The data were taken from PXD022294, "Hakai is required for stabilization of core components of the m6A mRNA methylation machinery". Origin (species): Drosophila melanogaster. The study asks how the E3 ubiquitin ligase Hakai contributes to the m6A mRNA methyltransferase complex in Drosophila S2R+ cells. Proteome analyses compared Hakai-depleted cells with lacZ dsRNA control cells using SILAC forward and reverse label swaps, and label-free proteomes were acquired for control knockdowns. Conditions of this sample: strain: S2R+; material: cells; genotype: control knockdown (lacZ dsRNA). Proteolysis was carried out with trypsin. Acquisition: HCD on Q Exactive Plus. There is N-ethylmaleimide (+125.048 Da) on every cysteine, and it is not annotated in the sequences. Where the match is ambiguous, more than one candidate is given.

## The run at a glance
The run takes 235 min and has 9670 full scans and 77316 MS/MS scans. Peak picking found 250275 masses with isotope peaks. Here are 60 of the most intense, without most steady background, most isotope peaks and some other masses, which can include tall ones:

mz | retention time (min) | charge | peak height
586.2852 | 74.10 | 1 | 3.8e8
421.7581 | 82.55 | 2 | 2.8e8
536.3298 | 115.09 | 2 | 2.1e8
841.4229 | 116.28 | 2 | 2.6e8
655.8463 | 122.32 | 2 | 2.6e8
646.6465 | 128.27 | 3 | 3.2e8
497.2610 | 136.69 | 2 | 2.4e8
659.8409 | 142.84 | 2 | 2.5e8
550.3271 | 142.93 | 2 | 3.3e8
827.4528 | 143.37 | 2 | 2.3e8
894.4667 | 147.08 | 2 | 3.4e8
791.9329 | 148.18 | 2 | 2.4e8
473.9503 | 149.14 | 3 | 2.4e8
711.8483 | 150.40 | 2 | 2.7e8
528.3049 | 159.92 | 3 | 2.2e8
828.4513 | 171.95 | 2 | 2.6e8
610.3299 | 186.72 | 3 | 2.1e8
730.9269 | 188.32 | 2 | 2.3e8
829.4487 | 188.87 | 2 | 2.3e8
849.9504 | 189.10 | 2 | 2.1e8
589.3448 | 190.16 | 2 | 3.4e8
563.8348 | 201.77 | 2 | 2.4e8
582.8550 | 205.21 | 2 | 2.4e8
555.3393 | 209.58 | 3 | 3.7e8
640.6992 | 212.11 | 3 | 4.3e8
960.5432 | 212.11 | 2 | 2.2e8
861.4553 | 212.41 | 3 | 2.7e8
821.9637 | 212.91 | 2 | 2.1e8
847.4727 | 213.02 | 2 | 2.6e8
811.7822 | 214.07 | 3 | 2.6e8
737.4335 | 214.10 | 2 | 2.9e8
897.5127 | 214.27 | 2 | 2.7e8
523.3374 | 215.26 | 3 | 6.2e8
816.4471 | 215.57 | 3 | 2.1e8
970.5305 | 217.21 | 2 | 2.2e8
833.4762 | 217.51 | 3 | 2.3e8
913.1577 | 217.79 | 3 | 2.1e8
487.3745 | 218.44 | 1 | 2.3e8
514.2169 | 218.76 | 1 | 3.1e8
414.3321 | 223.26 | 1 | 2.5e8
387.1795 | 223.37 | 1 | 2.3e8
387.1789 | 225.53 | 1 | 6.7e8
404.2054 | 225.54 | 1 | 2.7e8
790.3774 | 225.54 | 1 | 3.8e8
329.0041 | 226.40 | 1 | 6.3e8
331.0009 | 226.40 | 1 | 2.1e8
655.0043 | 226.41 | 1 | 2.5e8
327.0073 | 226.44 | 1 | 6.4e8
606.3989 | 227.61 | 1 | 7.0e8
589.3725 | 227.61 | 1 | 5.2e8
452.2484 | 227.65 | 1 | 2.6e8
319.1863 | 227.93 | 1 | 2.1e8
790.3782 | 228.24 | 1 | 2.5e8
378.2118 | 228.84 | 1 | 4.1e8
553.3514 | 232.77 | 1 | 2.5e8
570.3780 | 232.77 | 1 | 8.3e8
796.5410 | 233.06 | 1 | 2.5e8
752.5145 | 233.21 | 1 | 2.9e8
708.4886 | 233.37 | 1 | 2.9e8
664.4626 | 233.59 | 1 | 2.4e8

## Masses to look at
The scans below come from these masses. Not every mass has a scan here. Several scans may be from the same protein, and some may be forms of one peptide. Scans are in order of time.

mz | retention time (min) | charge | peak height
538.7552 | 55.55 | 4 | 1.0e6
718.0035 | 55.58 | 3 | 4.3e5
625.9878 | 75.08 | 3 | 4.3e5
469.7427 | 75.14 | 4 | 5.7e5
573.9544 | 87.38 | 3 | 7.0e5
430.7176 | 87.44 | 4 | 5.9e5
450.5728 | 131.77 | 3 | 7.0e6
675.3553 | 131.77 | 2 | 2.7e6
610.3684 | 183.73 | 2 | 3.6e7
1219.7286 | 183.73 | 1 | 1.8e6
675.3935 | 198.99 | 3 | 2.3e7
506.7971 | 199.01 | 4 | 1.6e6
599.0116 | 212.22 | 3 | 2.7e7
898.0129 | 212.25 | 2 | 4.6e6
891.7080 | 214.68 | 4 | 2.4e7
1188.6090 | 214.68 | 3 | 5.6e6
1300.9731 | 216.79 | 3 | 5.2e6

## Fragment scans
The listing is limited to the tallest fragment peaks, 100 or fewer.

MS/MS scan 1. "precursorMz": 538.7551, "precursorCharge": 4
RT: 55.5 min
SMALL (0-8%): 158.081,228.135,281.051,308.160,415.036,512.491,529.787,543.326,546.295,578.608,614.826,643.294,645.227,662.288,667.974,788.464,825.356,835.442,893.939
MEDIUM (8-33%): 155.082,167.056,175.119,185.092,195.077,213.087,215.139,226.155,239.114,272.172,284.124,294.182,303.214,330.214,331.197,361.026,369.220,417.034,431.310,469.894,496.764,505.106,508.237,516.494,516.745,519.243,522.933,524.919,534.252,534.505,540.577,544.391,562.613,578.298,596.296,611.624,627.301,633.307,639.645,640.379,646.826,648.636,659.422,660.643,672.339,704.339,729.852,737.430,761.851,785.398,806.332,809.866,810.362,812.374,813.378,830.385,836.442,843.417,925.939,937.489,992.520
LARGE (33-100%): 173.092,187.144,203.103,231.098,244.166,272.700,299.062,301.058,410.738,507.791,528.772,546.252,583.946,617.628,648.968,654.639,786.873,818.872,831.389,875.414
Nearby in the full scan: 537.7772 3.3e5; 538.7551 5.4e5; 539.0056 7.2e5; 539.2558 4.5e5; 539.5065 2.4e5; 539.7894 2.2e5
Peptide: ATETLNDDHYGM(+15.99)EDIKKR
Confidence: confident, 99%
Other contenders: none
Protein: Lon protease homolog, mitochondrial (Lon, Q7KUT2)
Fragment matches: {"155.082": "b2-H2O", "173.092": "b2", "175.119": "y1", "272.700": "y4++", "284.124": "b3-H2O", "303.214": "y2", "330.214": "y5++", "431.310": "y3", "469.894": "y11+++", "496.764": "y8++", "508.237": "y12+++", "534.252": "precursor-H2O++++", "534.505": "precursor-H2O++++ isotope", "544.391": "y4", "546.252": "y13+++", "546.295": "y9-CH4SO++", "578.298": "y9++", "583.946": "y14+++", "614.826": "y10-CH4SO++", "617.628": "y15+++", "646.826": "y10++", "659.422": "y5", "660.643": "y16+++", "672.339": "y11-CH4SO++", "704.339": "y11++", "729.852": "y12-CH4SO++", "761.851": "y12++", "786.873": "y13-CH4SO++", "788.464": "y6", "809.866": "y13-H2O++", "810.362": "y13-NH3++", "818.872": "y13++", "843.417": "y14-CH4SO++", "875.414": "y14++", "893.939": "y15-CH4SO++", "925.939": "y15++", "992.520": "y8"}

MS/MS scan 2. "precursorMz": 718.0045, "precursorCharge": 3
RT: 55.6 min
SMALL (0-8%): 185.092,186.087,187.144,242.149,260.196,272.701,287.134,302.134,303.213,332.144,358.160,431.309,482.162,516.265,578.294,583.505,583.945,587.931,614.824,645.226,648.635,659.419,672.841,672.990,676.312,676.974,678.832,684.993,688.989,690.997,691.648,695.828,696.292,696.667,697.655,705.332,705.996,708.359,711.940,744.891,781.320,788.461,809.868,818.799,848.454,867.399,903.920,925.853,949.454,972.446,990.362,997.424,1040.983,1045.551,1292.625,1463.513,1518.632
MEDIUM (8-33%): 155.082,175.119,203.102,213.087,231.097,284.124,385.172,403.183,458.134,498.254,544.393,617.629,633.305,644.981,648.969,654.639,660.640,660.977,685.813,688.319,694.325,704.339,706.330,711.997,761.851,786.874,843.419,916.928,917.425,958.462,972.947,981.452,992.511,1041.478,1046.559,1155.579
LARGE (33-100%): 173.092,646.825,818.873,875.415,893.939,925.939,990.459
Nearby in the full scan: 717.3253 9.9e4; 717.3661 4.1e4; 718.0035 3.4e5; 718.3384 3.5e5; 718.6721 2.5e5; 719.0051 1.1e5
Same neutral mass as scan 1, at another charge and at about the same time. Shared peaks include that scan's y10++, y11++, y12++, y13++, y14++, y15++, y15+++ and y16+++.
Peptide: ATETLNDDHYGM(+15.99)EDIKKR
Confidence: confident, 99%
Other contenders: none
Protein: Lon protease homolog, mitochondrial (Lon, Q7KUT2)
Fragment matches: {"155.082": "b2-H2O", "173.092": "b2", "175.119": "y1", "203.102": "internal-TE-CO", "213.087": "internal-TE-H2O", "231.097": "internal-TE", "272.701": "y4++", "284.124": "b3-H2O", "302.134": "b3", "303.213": "y2", "332.144": "internal-TET", "358.160": "internal-EDI", "385.172": "b4-H2O", "403.183": "b4", "431.309": "y3", "482.162": "internal-NDDH", "498.254": "b5-H2O", "516.265": "b5", "544.393": "y4", "578.294": "y9++", "614.824": "y10-CH4SO++", "617.629": "y15+++", "646.825": "y10++", "659.419": "y5", "660.640": "y16+++", "660.977": "y16+++ isotope", "694.325": "y17+++", "695.828": "y11-NH3++", "696.667": "precursor-CH4SO+++", "704.339": "y11++", "711.997": "precursor-H2O+++", "761.851": "y12++", "786.874": "y13-CH4SO++", "788.461": "y6", "809.868": "y13-H2O++", "818.873": "y13++", "843.419": "y14-CH4SO++", "875.415": "y14++", "893.939": "y15-CH4SO++", "916.928": "y15-H2O++", "917.425": "y15-NH3++", "925.939": "y15++", "958.462": "y16-CH4SO++", "981.452": "y16-H2O++", "990.459": "y16++", "992.511": "y8", "997.424": "b9", "1040.983": "y17++", "1041.478": "y17++ isotope", "1155.579": "y9"}

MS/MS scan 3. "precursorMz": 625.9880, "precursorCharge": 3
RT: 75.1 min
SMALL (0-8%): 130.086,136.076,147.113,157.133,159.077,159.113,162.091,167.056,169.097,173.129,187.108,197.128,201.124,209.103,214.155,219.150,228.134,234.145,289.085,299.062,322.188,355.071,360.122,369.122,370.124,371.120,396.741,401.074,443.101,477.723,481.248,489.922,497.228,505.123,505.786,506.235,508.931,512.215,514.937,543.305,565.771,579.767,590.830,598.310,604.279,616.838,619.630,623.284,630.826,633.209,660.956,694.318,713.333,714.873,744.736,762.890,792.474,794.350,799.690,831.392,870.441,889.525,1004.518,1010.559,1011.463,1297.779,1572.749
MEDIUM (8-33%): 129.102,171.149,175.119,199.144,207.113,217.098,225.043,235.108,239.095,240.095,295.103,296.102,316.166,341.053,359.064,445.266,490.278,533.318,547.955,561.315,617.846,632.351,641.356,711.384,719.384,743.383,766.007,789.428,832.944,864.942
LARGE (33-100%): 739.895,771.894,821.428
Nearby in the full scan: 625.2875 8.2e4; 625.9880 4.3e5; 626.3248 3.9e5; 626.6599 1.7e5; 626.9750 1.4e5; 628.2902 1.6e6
Peptide: FSVGGM(+15.99)TDVAEIKGHRR
Confidence: confident, 99%
Other contenders: none
Protein: Lon protease homolog, mitochondrial (Lon, Q7KUT2)
Fragment matches: {"175.119": "y1", "207.113": "a2", "217.098": "b2-H2O", "235.108": "b2", "316.166": "b3-H2O", "533.318": "y9++", "547.955": "y15+++", "590.830": "y10++", "632.351": "y11-H2O++", "641.356": "y11++", "711.384": "y13-CH4SO++", "714.873": "y12++", "739.895": "y14-CH4SO++", "743.383": "y13++", "762.890": "y14-H2O++", "771.894": "y14++", "789.428": "y15-CH4SO++", "821.428": "y15++", "832.944": "y16-CH4SO++", "864.942": "y16++"}

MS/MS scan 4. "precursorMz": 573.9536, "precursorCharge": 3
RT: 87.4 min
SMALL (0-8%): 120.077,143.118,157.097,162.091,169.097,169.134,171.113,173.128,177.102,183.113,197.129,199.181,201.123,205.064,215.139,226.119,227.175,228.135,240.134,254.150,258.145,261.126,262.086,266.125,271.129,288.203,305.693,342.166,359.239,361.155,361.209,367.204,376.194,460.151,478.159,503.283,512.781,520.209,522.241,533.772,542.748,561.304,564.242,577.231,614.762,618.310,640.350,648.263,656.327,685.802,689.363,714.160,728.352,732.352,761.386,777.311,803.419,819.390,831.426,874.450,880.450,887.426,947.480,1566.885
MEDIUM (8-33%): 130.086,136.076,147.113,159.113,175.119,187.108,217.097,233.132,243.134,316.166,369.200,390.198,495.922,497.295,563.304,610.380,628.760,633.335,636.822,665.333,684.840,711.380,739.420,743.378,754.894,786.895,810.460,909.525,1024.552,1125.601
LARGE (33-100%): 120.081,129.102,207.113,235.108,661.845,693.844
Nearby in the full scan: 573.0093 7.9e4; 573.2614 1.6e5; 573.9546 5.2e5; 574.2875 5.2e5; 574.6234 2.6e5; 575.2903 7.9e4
Compared with scan 3, the neutral mass is about 156.10 Da lighter. Shared peaks include scan 3's b2 and y1. Shifted by that mass, divided by the ion's charge: that scan's y10++ to 512.781 (y9++ here), y11++ to 563.304 (y10++ here), y12++ to 636.822 (y11++ here), y13++ to 665.333 (y12++ here), y14++ to 693.844 (y13++ here).
Peptide: FSVGGM(+15.99)TDVAEIKGHR
Confidence: confident, 99%
Other contenders: none
Protein: Lon protease homolog, mitochondrial (Lon, Q7KUT2)
Fragment matches: {"120.081": "F immonium", "129.102": "internal-VG-CO", "143.118": "internal-VA-CO", "157.097": "internal-VG", "159.113": "internal-SV-CO", "169.097": "internal-SV-H2O", "171.113": "internal-VA", "175.119": "y1", "187.108": "internal-SV", "205.064": "internal-GM(+15.99)", "207.113": "a2", "215.139": "internal-EI-CO", "217.097": "b2-H2O", "235.108": "b2", "243.134": "internal-EI", "262.086": "internal-GGM(+15.99)", "305.693": "y5++", "316.166": "b3-H2O", "361.155": "internal-VGGM(+15.99)", "361.209": "y6-H2O++", "369.200": "y3", "495.922": "y14+++", "497.295": "y4", "512.781": "y9++", "563.304": "y10++", "610.380": "y5", "633.335": "y12-CH4SO++", "636.822": "y11++", "656.327": "y12-H2O++", "661.845": "y13-CH4SO++", "665.333": "y12++", "684.840": "y13-H2O++", "693.844": "y13++", "711.380": "y14-CH4SO++", "739.420": "y6", "743.378": "y14++", "754.894": "y15-CH4SO++", "786.895": "y15++", "810.460": "y7", "909.525": "y8", "1024.552": "y9", "1125.601": "y10"}

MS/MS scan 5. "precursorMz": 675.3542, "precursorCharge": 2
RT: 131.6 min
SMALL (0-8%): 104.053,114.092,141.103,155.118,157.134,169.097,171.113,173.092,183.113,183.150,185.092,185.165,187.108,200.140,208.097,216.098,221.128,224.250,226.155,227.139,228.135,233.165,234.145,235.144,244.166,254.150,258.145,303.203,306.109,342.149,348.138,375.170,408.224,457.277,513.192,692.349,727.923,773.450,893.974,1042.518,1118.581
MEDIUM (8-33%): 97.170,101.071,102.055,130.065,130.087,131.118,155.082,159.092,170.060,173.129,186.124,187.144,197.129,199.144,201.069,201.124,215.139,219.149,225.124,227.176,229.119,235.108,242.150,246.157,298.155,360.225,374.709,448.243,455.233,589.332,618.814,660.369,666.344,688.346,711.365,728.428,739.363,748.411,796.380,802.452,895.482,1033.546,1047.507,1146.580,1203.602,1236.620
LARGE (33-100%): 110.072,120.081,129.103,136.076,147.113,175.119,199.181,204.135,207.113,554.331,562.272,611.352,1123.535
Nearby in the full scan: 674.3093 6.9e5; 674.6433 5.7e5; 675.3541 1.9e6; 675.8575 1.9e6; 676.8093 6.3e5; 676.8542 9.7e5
Peptide: ILCFHGPPGVGK
Confidence: confident, 99%
Other contenders: none
Protein: Lon protease homolog, mitochondrial (Lon, Q7KUT2)
Fragment matches: {"110.072": "H immonium", "120.081": "F immonium", "129.103": "y1-H2O", "130.087": "y1-NH3", "147.113": "y1", "155.082": "internal-GP", "186.124": "y2-H2O", "187.108": "y2-NH3", "199.181": "a2", "204.135": "y2", "227.176": "b2", "254.150": "internal-PGV", "303.203": "y3", "342.149": "internal-LC", "360.225": "y4", "374.709": "y8++", "408.224": "internal-PPGVG", "448.243": "y9++", "455.233": "b3", "457.277": "y5", "513.192": "internal-CFH", "554.331": "y6", "562.272": "y10++", "611.352": "y7", "618.814": "y11++", "711.365": "a5", "739.363": "b5", "748.411": "y8", "796.380": "b6", "895.482": "y9", "1047.507": "b9", "1118.581": "a10", "1123.535": "y10", "1146.580": "b10", "1203.602": "b11", "1236.620": "y11"}

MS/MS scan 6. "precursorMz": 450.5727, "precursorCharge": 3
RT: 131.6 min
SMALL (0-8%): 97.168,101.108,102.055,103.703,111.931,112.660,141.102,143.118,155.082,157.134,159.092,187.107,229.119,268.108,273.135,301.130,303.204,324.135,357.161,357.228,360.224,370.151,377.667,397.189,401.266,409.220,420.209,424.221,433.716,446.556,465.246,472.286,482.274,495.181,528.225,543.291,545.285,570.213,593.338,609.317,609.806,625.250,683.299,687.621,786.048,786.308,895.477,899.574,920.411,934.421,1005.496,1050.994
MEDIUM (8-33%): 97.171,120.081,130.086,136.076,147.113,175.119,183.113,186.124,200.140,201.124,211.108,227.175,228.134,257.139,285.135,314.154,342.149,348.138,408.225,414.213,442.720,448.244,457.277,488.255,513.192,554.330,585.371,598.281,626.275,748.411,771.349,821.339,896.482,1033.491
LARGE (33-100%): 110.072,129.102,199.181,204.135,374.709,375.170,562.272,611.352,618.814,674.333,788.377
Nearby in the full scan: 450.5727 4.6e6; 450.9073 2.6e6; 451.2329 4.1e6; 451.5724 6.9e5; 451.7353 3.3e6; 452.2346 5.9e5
The same neutral mass as scan 5, at another charge and at about the same time. Recurring here: that scan's y6, y7, y8, y8++, y9, y9++, y10++ and y11++.
Peptide: ILCFHGPPGVGK
Confidence: confident, 99%
Other contenders: none
Protein: Lon protease homolog, mitochondrial (Lon, Q7KUT2)
Fragment matches: {"101.108": "K immonium", "110.072": "H immonium", "120.081": "F immonium", "129.102": "y1-H2O", "130.086": "y1-NH3", "147.113": "y1", "155.082": "internal-GP", "186.124": "y2-H2O", "187.107": "y2-NH3", "199.181": "a2", "204.135": "y2", "227.175": "b2", "257.139": "internal-FH-CO", "285.135": "internal-FH", "303.204": "y3", "314.154": "internal-LC-CO", "342.149": "internal-LC", "360.224": "y4", "374.709": "y8++", "408.225": "internal-PPGVG", "448.244": "y9++", "457.277": "y5", "513.192": "internal-CFH", "554.330": "y6", "562.272": "y10++", "570.213": "internal-CFHG", "611.352": "y7", "618.814": "y11++", "626.275": "internal-LCFH", "748.411": "y8", "895.477": "y9", "896.482": "y9 isotope"}

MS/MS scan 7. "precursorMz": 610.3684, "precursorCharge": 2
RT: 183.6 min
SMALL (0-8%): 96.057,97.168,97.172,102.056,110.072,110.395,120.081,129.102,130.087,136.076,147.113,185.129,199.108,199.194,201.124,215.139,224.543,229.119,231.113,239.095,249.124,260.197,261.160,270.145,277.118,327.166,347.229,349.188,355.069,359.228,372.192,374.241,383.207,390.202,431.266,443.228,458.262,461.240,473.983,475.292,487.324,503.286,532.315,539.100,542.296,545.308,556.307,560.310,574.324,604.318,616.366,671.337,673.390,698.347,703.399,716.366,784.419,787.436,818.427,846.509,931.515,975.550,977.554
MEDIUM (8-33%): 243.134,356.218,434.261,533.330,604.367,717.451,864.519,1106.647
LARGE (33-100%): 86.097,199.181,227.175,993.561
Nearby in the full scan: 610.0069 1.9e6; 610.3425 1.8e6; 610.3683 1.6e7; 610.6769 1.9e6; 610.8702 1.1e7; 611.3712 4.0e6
Peptide: ILEFIAVSSLK
Confidence: confident, 99%
Other contenders: none
Protein: Lon protease homolog, mitochondrial (Lon, Q7KUT2)
Fragment matches: {"86.097": "L/I immonium", "102.056": "E immonium", "120.081": "F immonium", "129.102": "y1-H2O", "130.087": "y1-NH3", "147.113": "y1", "185.129": "internal-IA", "199.181": "a2", "201.124": "internal-SL", "215.139": "internal-LE-CO", "227.175": "b2", "243.134": "internal-LE", "249.124": "internal-EF-CO", "260.197": "y2", "261.160": "internal-FI", "277.118": "internal-EF", "347.229": "y3", "356.218": "b3", "359.228": "y7++", "372.192": "internal-LEF-H2O", "390.202": "internal-LEF", "431.266": "internal-FIAV", "434.261": "y4", "461.240": "internal-EFIA", "475.292": "a4", "503.286": "b4", "533.330": "y5", "545.308": "y10-NH3++", "604.367": "y6", "616.366": "b5", "717.451": "y7", "846.509": "y8-H2O", "864.519": "y8", "975.550": "y9-H2O", "993.561": "y9", "1106.647": "y10"}

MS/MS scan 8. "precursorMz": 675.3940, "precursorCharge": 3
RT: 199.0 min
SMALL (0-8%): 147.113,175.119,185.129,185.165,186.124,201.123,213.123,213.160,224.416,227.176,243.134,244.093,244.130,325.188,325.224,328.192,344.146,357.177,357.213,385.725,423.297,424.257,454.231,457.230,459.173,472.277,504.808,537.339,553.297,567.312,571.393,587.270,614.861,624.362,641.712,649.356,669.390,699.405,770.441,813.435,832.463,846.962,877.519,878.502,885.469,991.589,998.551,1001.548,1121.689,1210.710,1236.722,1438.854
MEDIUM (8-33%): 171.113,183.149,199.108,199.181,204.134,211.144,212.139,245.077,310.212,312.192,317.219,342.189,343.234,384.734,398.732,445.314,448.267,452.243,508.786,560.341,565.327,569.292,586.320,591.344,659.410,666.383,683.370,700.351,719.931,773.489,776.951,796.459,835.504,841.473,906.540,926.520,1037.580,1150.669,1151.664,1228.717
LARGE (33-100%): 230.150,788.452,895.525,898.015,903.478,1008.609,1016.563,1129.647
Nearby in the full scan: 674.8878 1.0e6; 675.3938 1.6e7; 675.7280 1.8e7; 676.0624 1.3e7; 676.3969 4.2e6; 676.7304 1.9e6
Peptide: TKIENPLVLIDEVDKIGK
Confidence: confident, 99%
Other contenders: none
Protein: Lon protease homolog, mitochondrial (Lon, Q7KUT2)
Fragment matches: {"147.113": "y1", "171.113": "internal-IG", "183.149": "internal-PL-CO", "185.165": "internal-LV-CO", "186.124": "y2-H2O", "199.181": "internal-LI-CO", "204.134": "y2", "211.144": "internal-PL", "212.139": "b2-H2O", "213.123": "b2-NH3", "213.160": "internal-LV", "227.176": "internal-LI", "230.150": "b2", "243.134": "internal-IE", "244.093": "internal-EN", "244.130": "internal-DK", "245.077": "internal-DE", "310.212": "internal-PLV", "317.219": "y3", "325.188": "internal-NPL", "325.224": "b3-H2O", "342.189": "b6++", "343.234": "b3", "344.146": "internal-DEV", "357.177": "internal-IEN", "357.213": "internal-DKI", "385.725": "y7-H2O++", "398.732": "b7++", "423.297": "internal-PLVL", "424.257": "internal-NPLV", "445.314": "y4", "448.267": "b8++", "452.243": "y8++", "454.231": "internal-IENP", "457.230": "internal-IDEV", "459.173": "internal-DEVD", "472.277": "b4", "504.808": "b9++", "508.786": "y9++", "560.341": "y5", "565.327": "y10++", "569.292": "b5-NH3", "586.320": "b5", "614.861": "y11++", "641.712": "y17+++", "659.410": "y6", "669.390": "precursor-H2O+++", "683.370": "b6", "719.931": "y13++", "770.441": "y7-H2O", "776.951": "y14++", "788.452": "y7", "796.459": "b7", "832.463": "y15-H2O++", "841.473": "y15++", "877.519": "b8-H2O", "878.502": "b8-NH3", "885.469": "y8-H2O", "895.525": "b8", "898.015": "y16++", "903.478": "y8", "991.589": "b9-NH3", "998.551": "y9-H2O", "1008.609": "b9", "1016.563": "y9", "1121.689": "b10", "1129.647": "y10", "1210.710": "y11-H2O", "1228.717": "y11", "1236.722": "b11", "1438.854": "y13"}

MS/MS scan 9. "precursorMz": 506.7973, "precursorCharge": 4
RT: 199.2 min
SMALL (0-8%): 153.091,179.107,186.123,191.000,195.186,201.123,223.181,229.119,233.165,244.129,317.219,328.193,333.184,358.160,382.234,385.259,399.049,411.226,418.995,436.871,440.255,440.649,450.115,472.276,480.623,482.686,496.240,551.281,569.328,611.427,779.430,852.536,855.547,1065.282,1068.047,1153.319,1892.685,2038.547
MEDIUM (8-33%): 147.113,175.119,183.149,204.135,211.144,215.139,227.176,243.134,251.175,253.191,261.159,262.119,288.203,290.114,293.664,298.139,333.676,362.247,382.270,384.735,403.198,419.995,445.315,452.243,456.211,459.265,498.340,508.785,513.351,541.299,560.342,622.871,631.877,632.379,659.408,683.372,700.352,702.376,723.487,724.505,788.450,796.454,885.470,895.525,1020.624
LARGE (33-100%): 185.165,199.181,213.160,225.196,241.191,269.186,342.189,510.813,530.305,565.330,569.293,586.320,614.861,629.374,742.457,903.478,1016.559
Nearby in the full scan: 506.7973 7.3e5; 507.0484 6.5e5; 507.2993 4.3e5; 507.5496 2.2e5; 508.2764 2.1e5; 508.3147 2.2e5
Same neutral mass as scan 8, at another charge and at about the same time. Recurring here: that scan's y6, y7, y8, y8++, y9, y9++, y10++ and y11++.
Peptide: TKIENPLVLIDEVDKIGK
Confidence: confident, 98%
Other contenders: none
Protein: Lon protease homolog, mitochondrial (Lon, Q7KUT2)
Fragment matches: {"147.113": "y1", "186.123": "y2-H2O", "204.135": "y2", "293.664": "b5++", "317.219": "y3", "333.184": "b6-H2O++", "333.676": "b6-NH3++", "342.189": "b6++", "358.160": "internal-IDE", "445.315": "y4", "452.243": "y8++", "472.276": "b4", "508.785": "y9++", "560.342": "y5", "565.330": "y10++", "569.293": "b5-NH3", "586.320": "b5", "614.861": "y11++", "659.408": "y6", "683.372": "b6", "779.430": "b7-NH3", "788.450": "y7", "796.454": "b7", "885.470": "y8-H2O", "895.525": "b8", "903.478": "y8", "1016.559": "y9"}

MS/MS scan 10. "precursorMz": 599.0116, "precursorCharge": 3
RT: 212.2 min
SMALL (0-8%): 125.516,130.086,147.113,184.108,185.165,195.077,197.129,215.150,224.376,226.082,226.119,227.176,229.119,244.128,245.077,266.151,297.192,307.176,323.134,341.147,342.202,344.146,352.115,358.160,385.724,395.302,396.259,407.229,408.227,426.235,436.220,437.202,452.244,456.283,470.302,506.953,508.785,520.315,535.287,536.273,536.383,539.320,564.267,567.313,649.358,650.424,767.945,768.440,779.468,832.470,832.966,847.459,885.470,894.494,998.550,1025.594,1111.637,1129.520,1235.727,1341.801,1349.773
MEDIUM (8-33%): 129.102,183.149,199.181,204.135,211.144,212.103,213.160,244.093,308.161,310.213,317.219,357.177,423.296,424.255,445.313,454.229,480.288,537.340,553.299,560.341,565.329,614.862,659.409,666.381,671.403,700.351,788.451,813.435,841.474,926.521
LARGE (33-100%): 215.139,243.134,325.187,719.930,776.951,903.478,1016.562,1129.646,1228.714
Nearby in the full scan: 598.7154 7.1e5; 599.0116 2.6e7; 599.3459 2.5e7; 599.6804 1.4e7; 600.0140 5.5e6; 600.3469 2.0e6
Compared with scan 9, this peptide measures about 229.15 Da lighter. Recurring here: scan 9's y6, y7, y8, y8++, y9, y9++, y10++ and y11++. Shifted by that mass: that scan's b4 to 243.134 (b2 here), b5 to 357.177 (b3 here), b6 to 454.229 (b4 here), b7 to 567.313 (b5 here), b8 to 666.381 (b6 here).
Peptide: IENPLVLIDEVDKIGK
Confidence: confident, 99%
Other contenders: none
Protein: Lon protease homolog, mitochondrial (Lon, Q7KUT2)
Fragment matches: {"129.102": "y1-H2O", "130.086": "y1-NH3", "147.113": "y1", "183.149": "internal-PL-CO", "184.108": "internal-NP-CO", "185.165": "internal-LV-CO", "199.181": "internal-LI-CO", "204.135": "y2", "211.144": "internal-PL", "212.103": "internal-NP", "213.160": "internal-LV", "215.139": "a2", "226.082": "internal-EN-H2O", "227.176": "internal-LI", "229.119": "internal-ID", "243.134": "b2", "244.093": "internal-EN", "244.128": "internal-DK", "245.077": "internal-DE", "310.213": "internal-PLV", "317.219": "y3", "323.134": "internal-ENP-H2O", "325.187": "internal-NPL", "341.147": "internal-ENP", "342.202": "internal-LID", "344.146": "internal-DEV", "357.177": "b3", "358.160": "internal-IDE", "385.724": "y7-H2O++", "423.296": "internal-PLVL", "424.255": "internal-NPLV", "426.235": "a4", "436.220": "b4-H2O", "437.202": "b4-NH3", "445.313": "y4", "452.244": "y8++", "454.229": "b4", "456.283": "internal-VDKI", "480.288": "y13+++", "508.785": "y9++", "536.383": "internal-PLVLI", "539.320": "a5", "560.341": "y5", "565.329": "y10++", "567.313": "b5", "614.862": "y11++", "649.358": "b6-NH3", "659.409": "y6", "666.381": "b6", "671.403": "y12++", "719.930": "y13++", "767.945": "y14-H2O++", "768.440": "y14-NH3++", "776.951": "y14++", "779.468": "b7", "788.451": "y7", "832.470": "y15-H2O++", "832.966": "y15-NH3++", "841.474": "y15++", "885.470": "y8-H2O", "903.478": "y8", "998.550": "y9-H2O", "1016.562": "y9", "1111.637": "y10-H2O", "1129.646": "y10", "1228.714": "y11", "1341.801": "y12"}

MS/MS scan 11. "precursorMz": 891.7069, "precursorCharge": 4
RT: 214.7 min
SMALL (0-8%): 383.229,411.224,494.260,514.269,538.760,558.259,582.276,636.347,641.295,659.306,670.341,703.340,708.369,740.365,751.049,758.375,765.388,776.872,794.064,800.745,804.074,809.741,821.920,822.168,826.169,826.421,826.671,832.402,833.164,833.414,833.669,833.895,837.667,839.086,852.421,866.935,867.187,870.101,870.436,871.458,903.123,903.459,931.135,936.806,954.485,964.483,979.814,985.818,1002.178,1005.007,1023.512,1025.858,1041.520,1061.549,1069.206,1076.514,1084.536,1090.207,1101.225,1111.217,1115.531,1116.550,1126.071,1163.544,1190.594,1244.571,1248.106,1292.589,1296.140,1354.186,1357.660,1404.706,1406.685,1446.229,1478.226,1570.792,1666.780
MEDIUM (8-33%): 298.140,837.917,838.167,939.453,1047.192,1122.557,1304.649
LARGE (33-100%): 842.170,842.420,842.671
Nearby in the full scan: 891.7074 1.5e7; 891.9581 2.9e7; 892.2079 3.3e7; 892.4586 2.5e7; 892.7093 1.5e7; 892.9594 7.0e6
Peptide: VVPEAIM(+15.99)TVIDEELTKLNFLESHSSEFNVTR
Confidence: confident, 99%
Other contenders: none
Protein: Lon protease homolog, mitochondrial (Lon, Q7KUT2)
Fragment matches: {"298.140": "internal-PEA", "411.224": "internal-PEAI", "538.760": "y9++", "558.259": "internal-PEAIM(+15.99)", "582.276": "y10++", "636.347": "y5", "659.306": "internal-PEAIM(+15.99)T", "670.341": "y17+++", "703.340": "y12++", "751.049": "y19+++", "765.388": "y6", "776.872": "y13++", "794.064": "y20+++", "832.402": "y21+++", "833.895": "y14++", "842.170": "y29++++", "842.420": "y29++++ isotope", "842.671": "y29++++ 2nd isotope", "852.421": "y7", "866.935": "y30++++", "867.187": "y30++++ isotope", "870.101": "y22+++", "870.436": "y22+++ isotope", "903.123": "y23+++", "903.459": "y23+++ isotope", "936.806": "y24+++", "939.453": "y8", "954.485": "y16++", "985.818": "y25+++", "1005.007": "y17++", "1023.512": "y26+++", "1047.192": "y27+++", "1061.549": "y18++", "1076.514": "y9", "1090.207": "y28+++", "1122.557": "y29+++", "1126.071": "y19++", "1163.544": "y10", "1190.594": "y20++", "1248.106": "y21++", "1292.589": "y11", "1296.140": "y22-NH3++", "1304.649": "y22++", "1354.186": "y23++", "1404.706": "y24++", "1446.229": "y25-CH4SO++", "1478.226": "y25++", "1666.780": "y14"}

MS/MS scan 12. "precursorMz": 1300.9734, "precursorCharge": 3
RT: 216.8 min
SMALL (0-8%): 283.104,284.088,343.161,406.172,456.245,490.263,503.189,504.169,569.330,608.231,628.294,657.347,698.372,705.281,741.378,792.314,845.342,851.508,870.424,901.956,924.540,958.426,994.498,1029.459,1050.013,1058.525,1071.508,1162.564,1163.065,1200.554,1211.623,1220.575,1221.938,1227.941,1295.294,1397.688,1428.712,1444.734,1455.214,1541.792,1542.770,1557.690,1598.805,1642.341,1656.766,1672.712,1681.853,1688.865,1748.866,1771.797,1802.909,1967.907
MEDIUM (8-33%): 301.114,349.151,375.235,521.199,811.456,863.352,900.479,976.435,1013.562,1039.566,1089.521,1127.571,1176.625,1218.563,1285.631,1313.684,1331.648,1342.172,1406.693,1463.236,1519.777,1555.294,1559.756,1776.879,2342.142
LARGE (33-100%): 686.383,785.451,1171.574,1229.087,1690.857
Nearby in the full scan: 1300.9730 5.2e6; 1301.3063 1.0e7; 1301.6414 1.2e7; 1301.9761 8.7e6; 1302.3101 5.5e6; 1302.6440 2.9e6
Peptide: GYQGDPSSALLELLDPEQNANFLDHYLDVPVDLSR
Confidence: confident, 99%
Other contenders: none
Protein: Lon protease homolog, mitochondrial (Lon, Q7KUT2)
Fragment matches: {"301.114": "internal-QGD", "343.161": "internal-PSSA", "349.151": "b3", "375.235": "y3", "406.172": "b4", "456.245": "internal-PSSAL", "490.263": "y4", "503.189": "b5-H2O", "504.169": "b5-NH3", "521.199": "b5", "569.330": "internal-PSSALL", "657.347": "y11++", "686.383": "y6", "705.281": "b7", "785.451": "y7", "792.314": "b8", "845.342": "b9-H2O", "863.352": "b9", "900.479": "y8", "901.956": "y15++", "958.426": "b10-H2O", "976.435": "b10", "994.498": "y17++", "1013.562": "y9", "1050.013": "y18-NH3++", "1058.525": "y18++", "1071.508": "b11-H2O", "1089.521": "b11", "1162.564": "y20-H2O++", "1163.065": "y20-NH3++", "1171.574": "y20++", "1176.625": "y10", "1200.554": "b12-H2O", "1218.563": "b12", "1220.575": "y21-NH3++", "1229.087": "y21++", "1285.631": "y22++", "1295.294": "precursor-NH3+++", "1313.684": "y11", "1331.648": "b13", "1342.172": "y23++", "1397.688": "y24-H2O++", "1406.693": "y24++", "1428.712": "y12", "1444.734": "b14", "1463.236": "y25++", "1519.777": "y26++", "1541.792": "y13", "1555.294": "y27++", "1559.756": "b15", "1598.805": "y28++", "1642.341": "y29++", "1681.853": "y30-H2O++", "1688.865": "y14", "1690.857": "y30++", "1776.879": "y32++", "1802.909": "y15", "2342.142": "y20"}

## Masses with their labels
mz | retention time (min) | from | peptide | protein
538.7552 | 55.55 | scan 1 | ATETLNDDHYGM(+15.99)EDIKKR | Lon
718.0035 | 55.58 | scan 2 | ATETLNDDHYGM(+15.99)EDIKKR | Lon
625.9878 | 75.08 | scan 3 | FSVGGM(+15.99)TDVAEIKGHRR | Lon
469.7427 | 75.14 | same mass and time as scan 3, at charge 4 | FSVGGM(+15.99)TDVAEIKGHRR | Lon
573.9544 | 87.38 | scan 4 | FSVGGM(+15.99)TDVAEIKGHR | Lon
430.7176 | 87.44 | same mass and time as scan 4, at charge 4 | FSVGGM(+15.99)TDVAEIKGHR | Lon
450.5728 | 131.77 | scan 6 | ILCFHGPPGVGK | Lon
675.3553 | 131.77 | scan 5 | ILCFHGPPGVGK | Lon
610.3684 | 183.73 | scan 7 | ILEFIAVSSLK | Lon
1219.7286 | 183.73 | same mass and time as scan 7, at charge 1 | ILEFIAVSSLK | Lon
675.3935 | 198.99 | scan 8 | TKIENPLVLIDEVDKIGK | Lon
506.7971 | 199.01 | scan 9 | TKIENPLVLIDEVDKIGK | Lon
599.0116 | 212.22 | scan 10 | IENPLVLIDEVDKIGK | Lon
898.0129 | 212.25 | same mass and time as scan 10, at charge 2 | IENPLVLIDEVDKIGK | Lon
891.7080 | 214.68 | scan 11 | VVPEAIM(+15.99)TVIDEELTKLNFLESHSSEFNVTR | Lon
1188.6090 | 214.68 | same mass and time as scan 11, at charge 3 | VVPEAIM(+15.99)TVIDEELTKLNFLESHSSEFNVTR | Lon
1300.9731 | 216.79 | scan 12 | GYQGDPSSALLELLDPEQNANFLDHYLDVPVDLSR | Lon

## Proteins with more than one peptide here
- Scans 1, 2, 3, 4, 5, 6, 7, 8, 9, 10, 11 and 12: 9 peptides of Lon protease homolog, mitochondrial (Lon, Q7KUT2). These scans cover residues 470-500, 524-552, 559-570, 588-604 and 621-673 of its 1024 residues.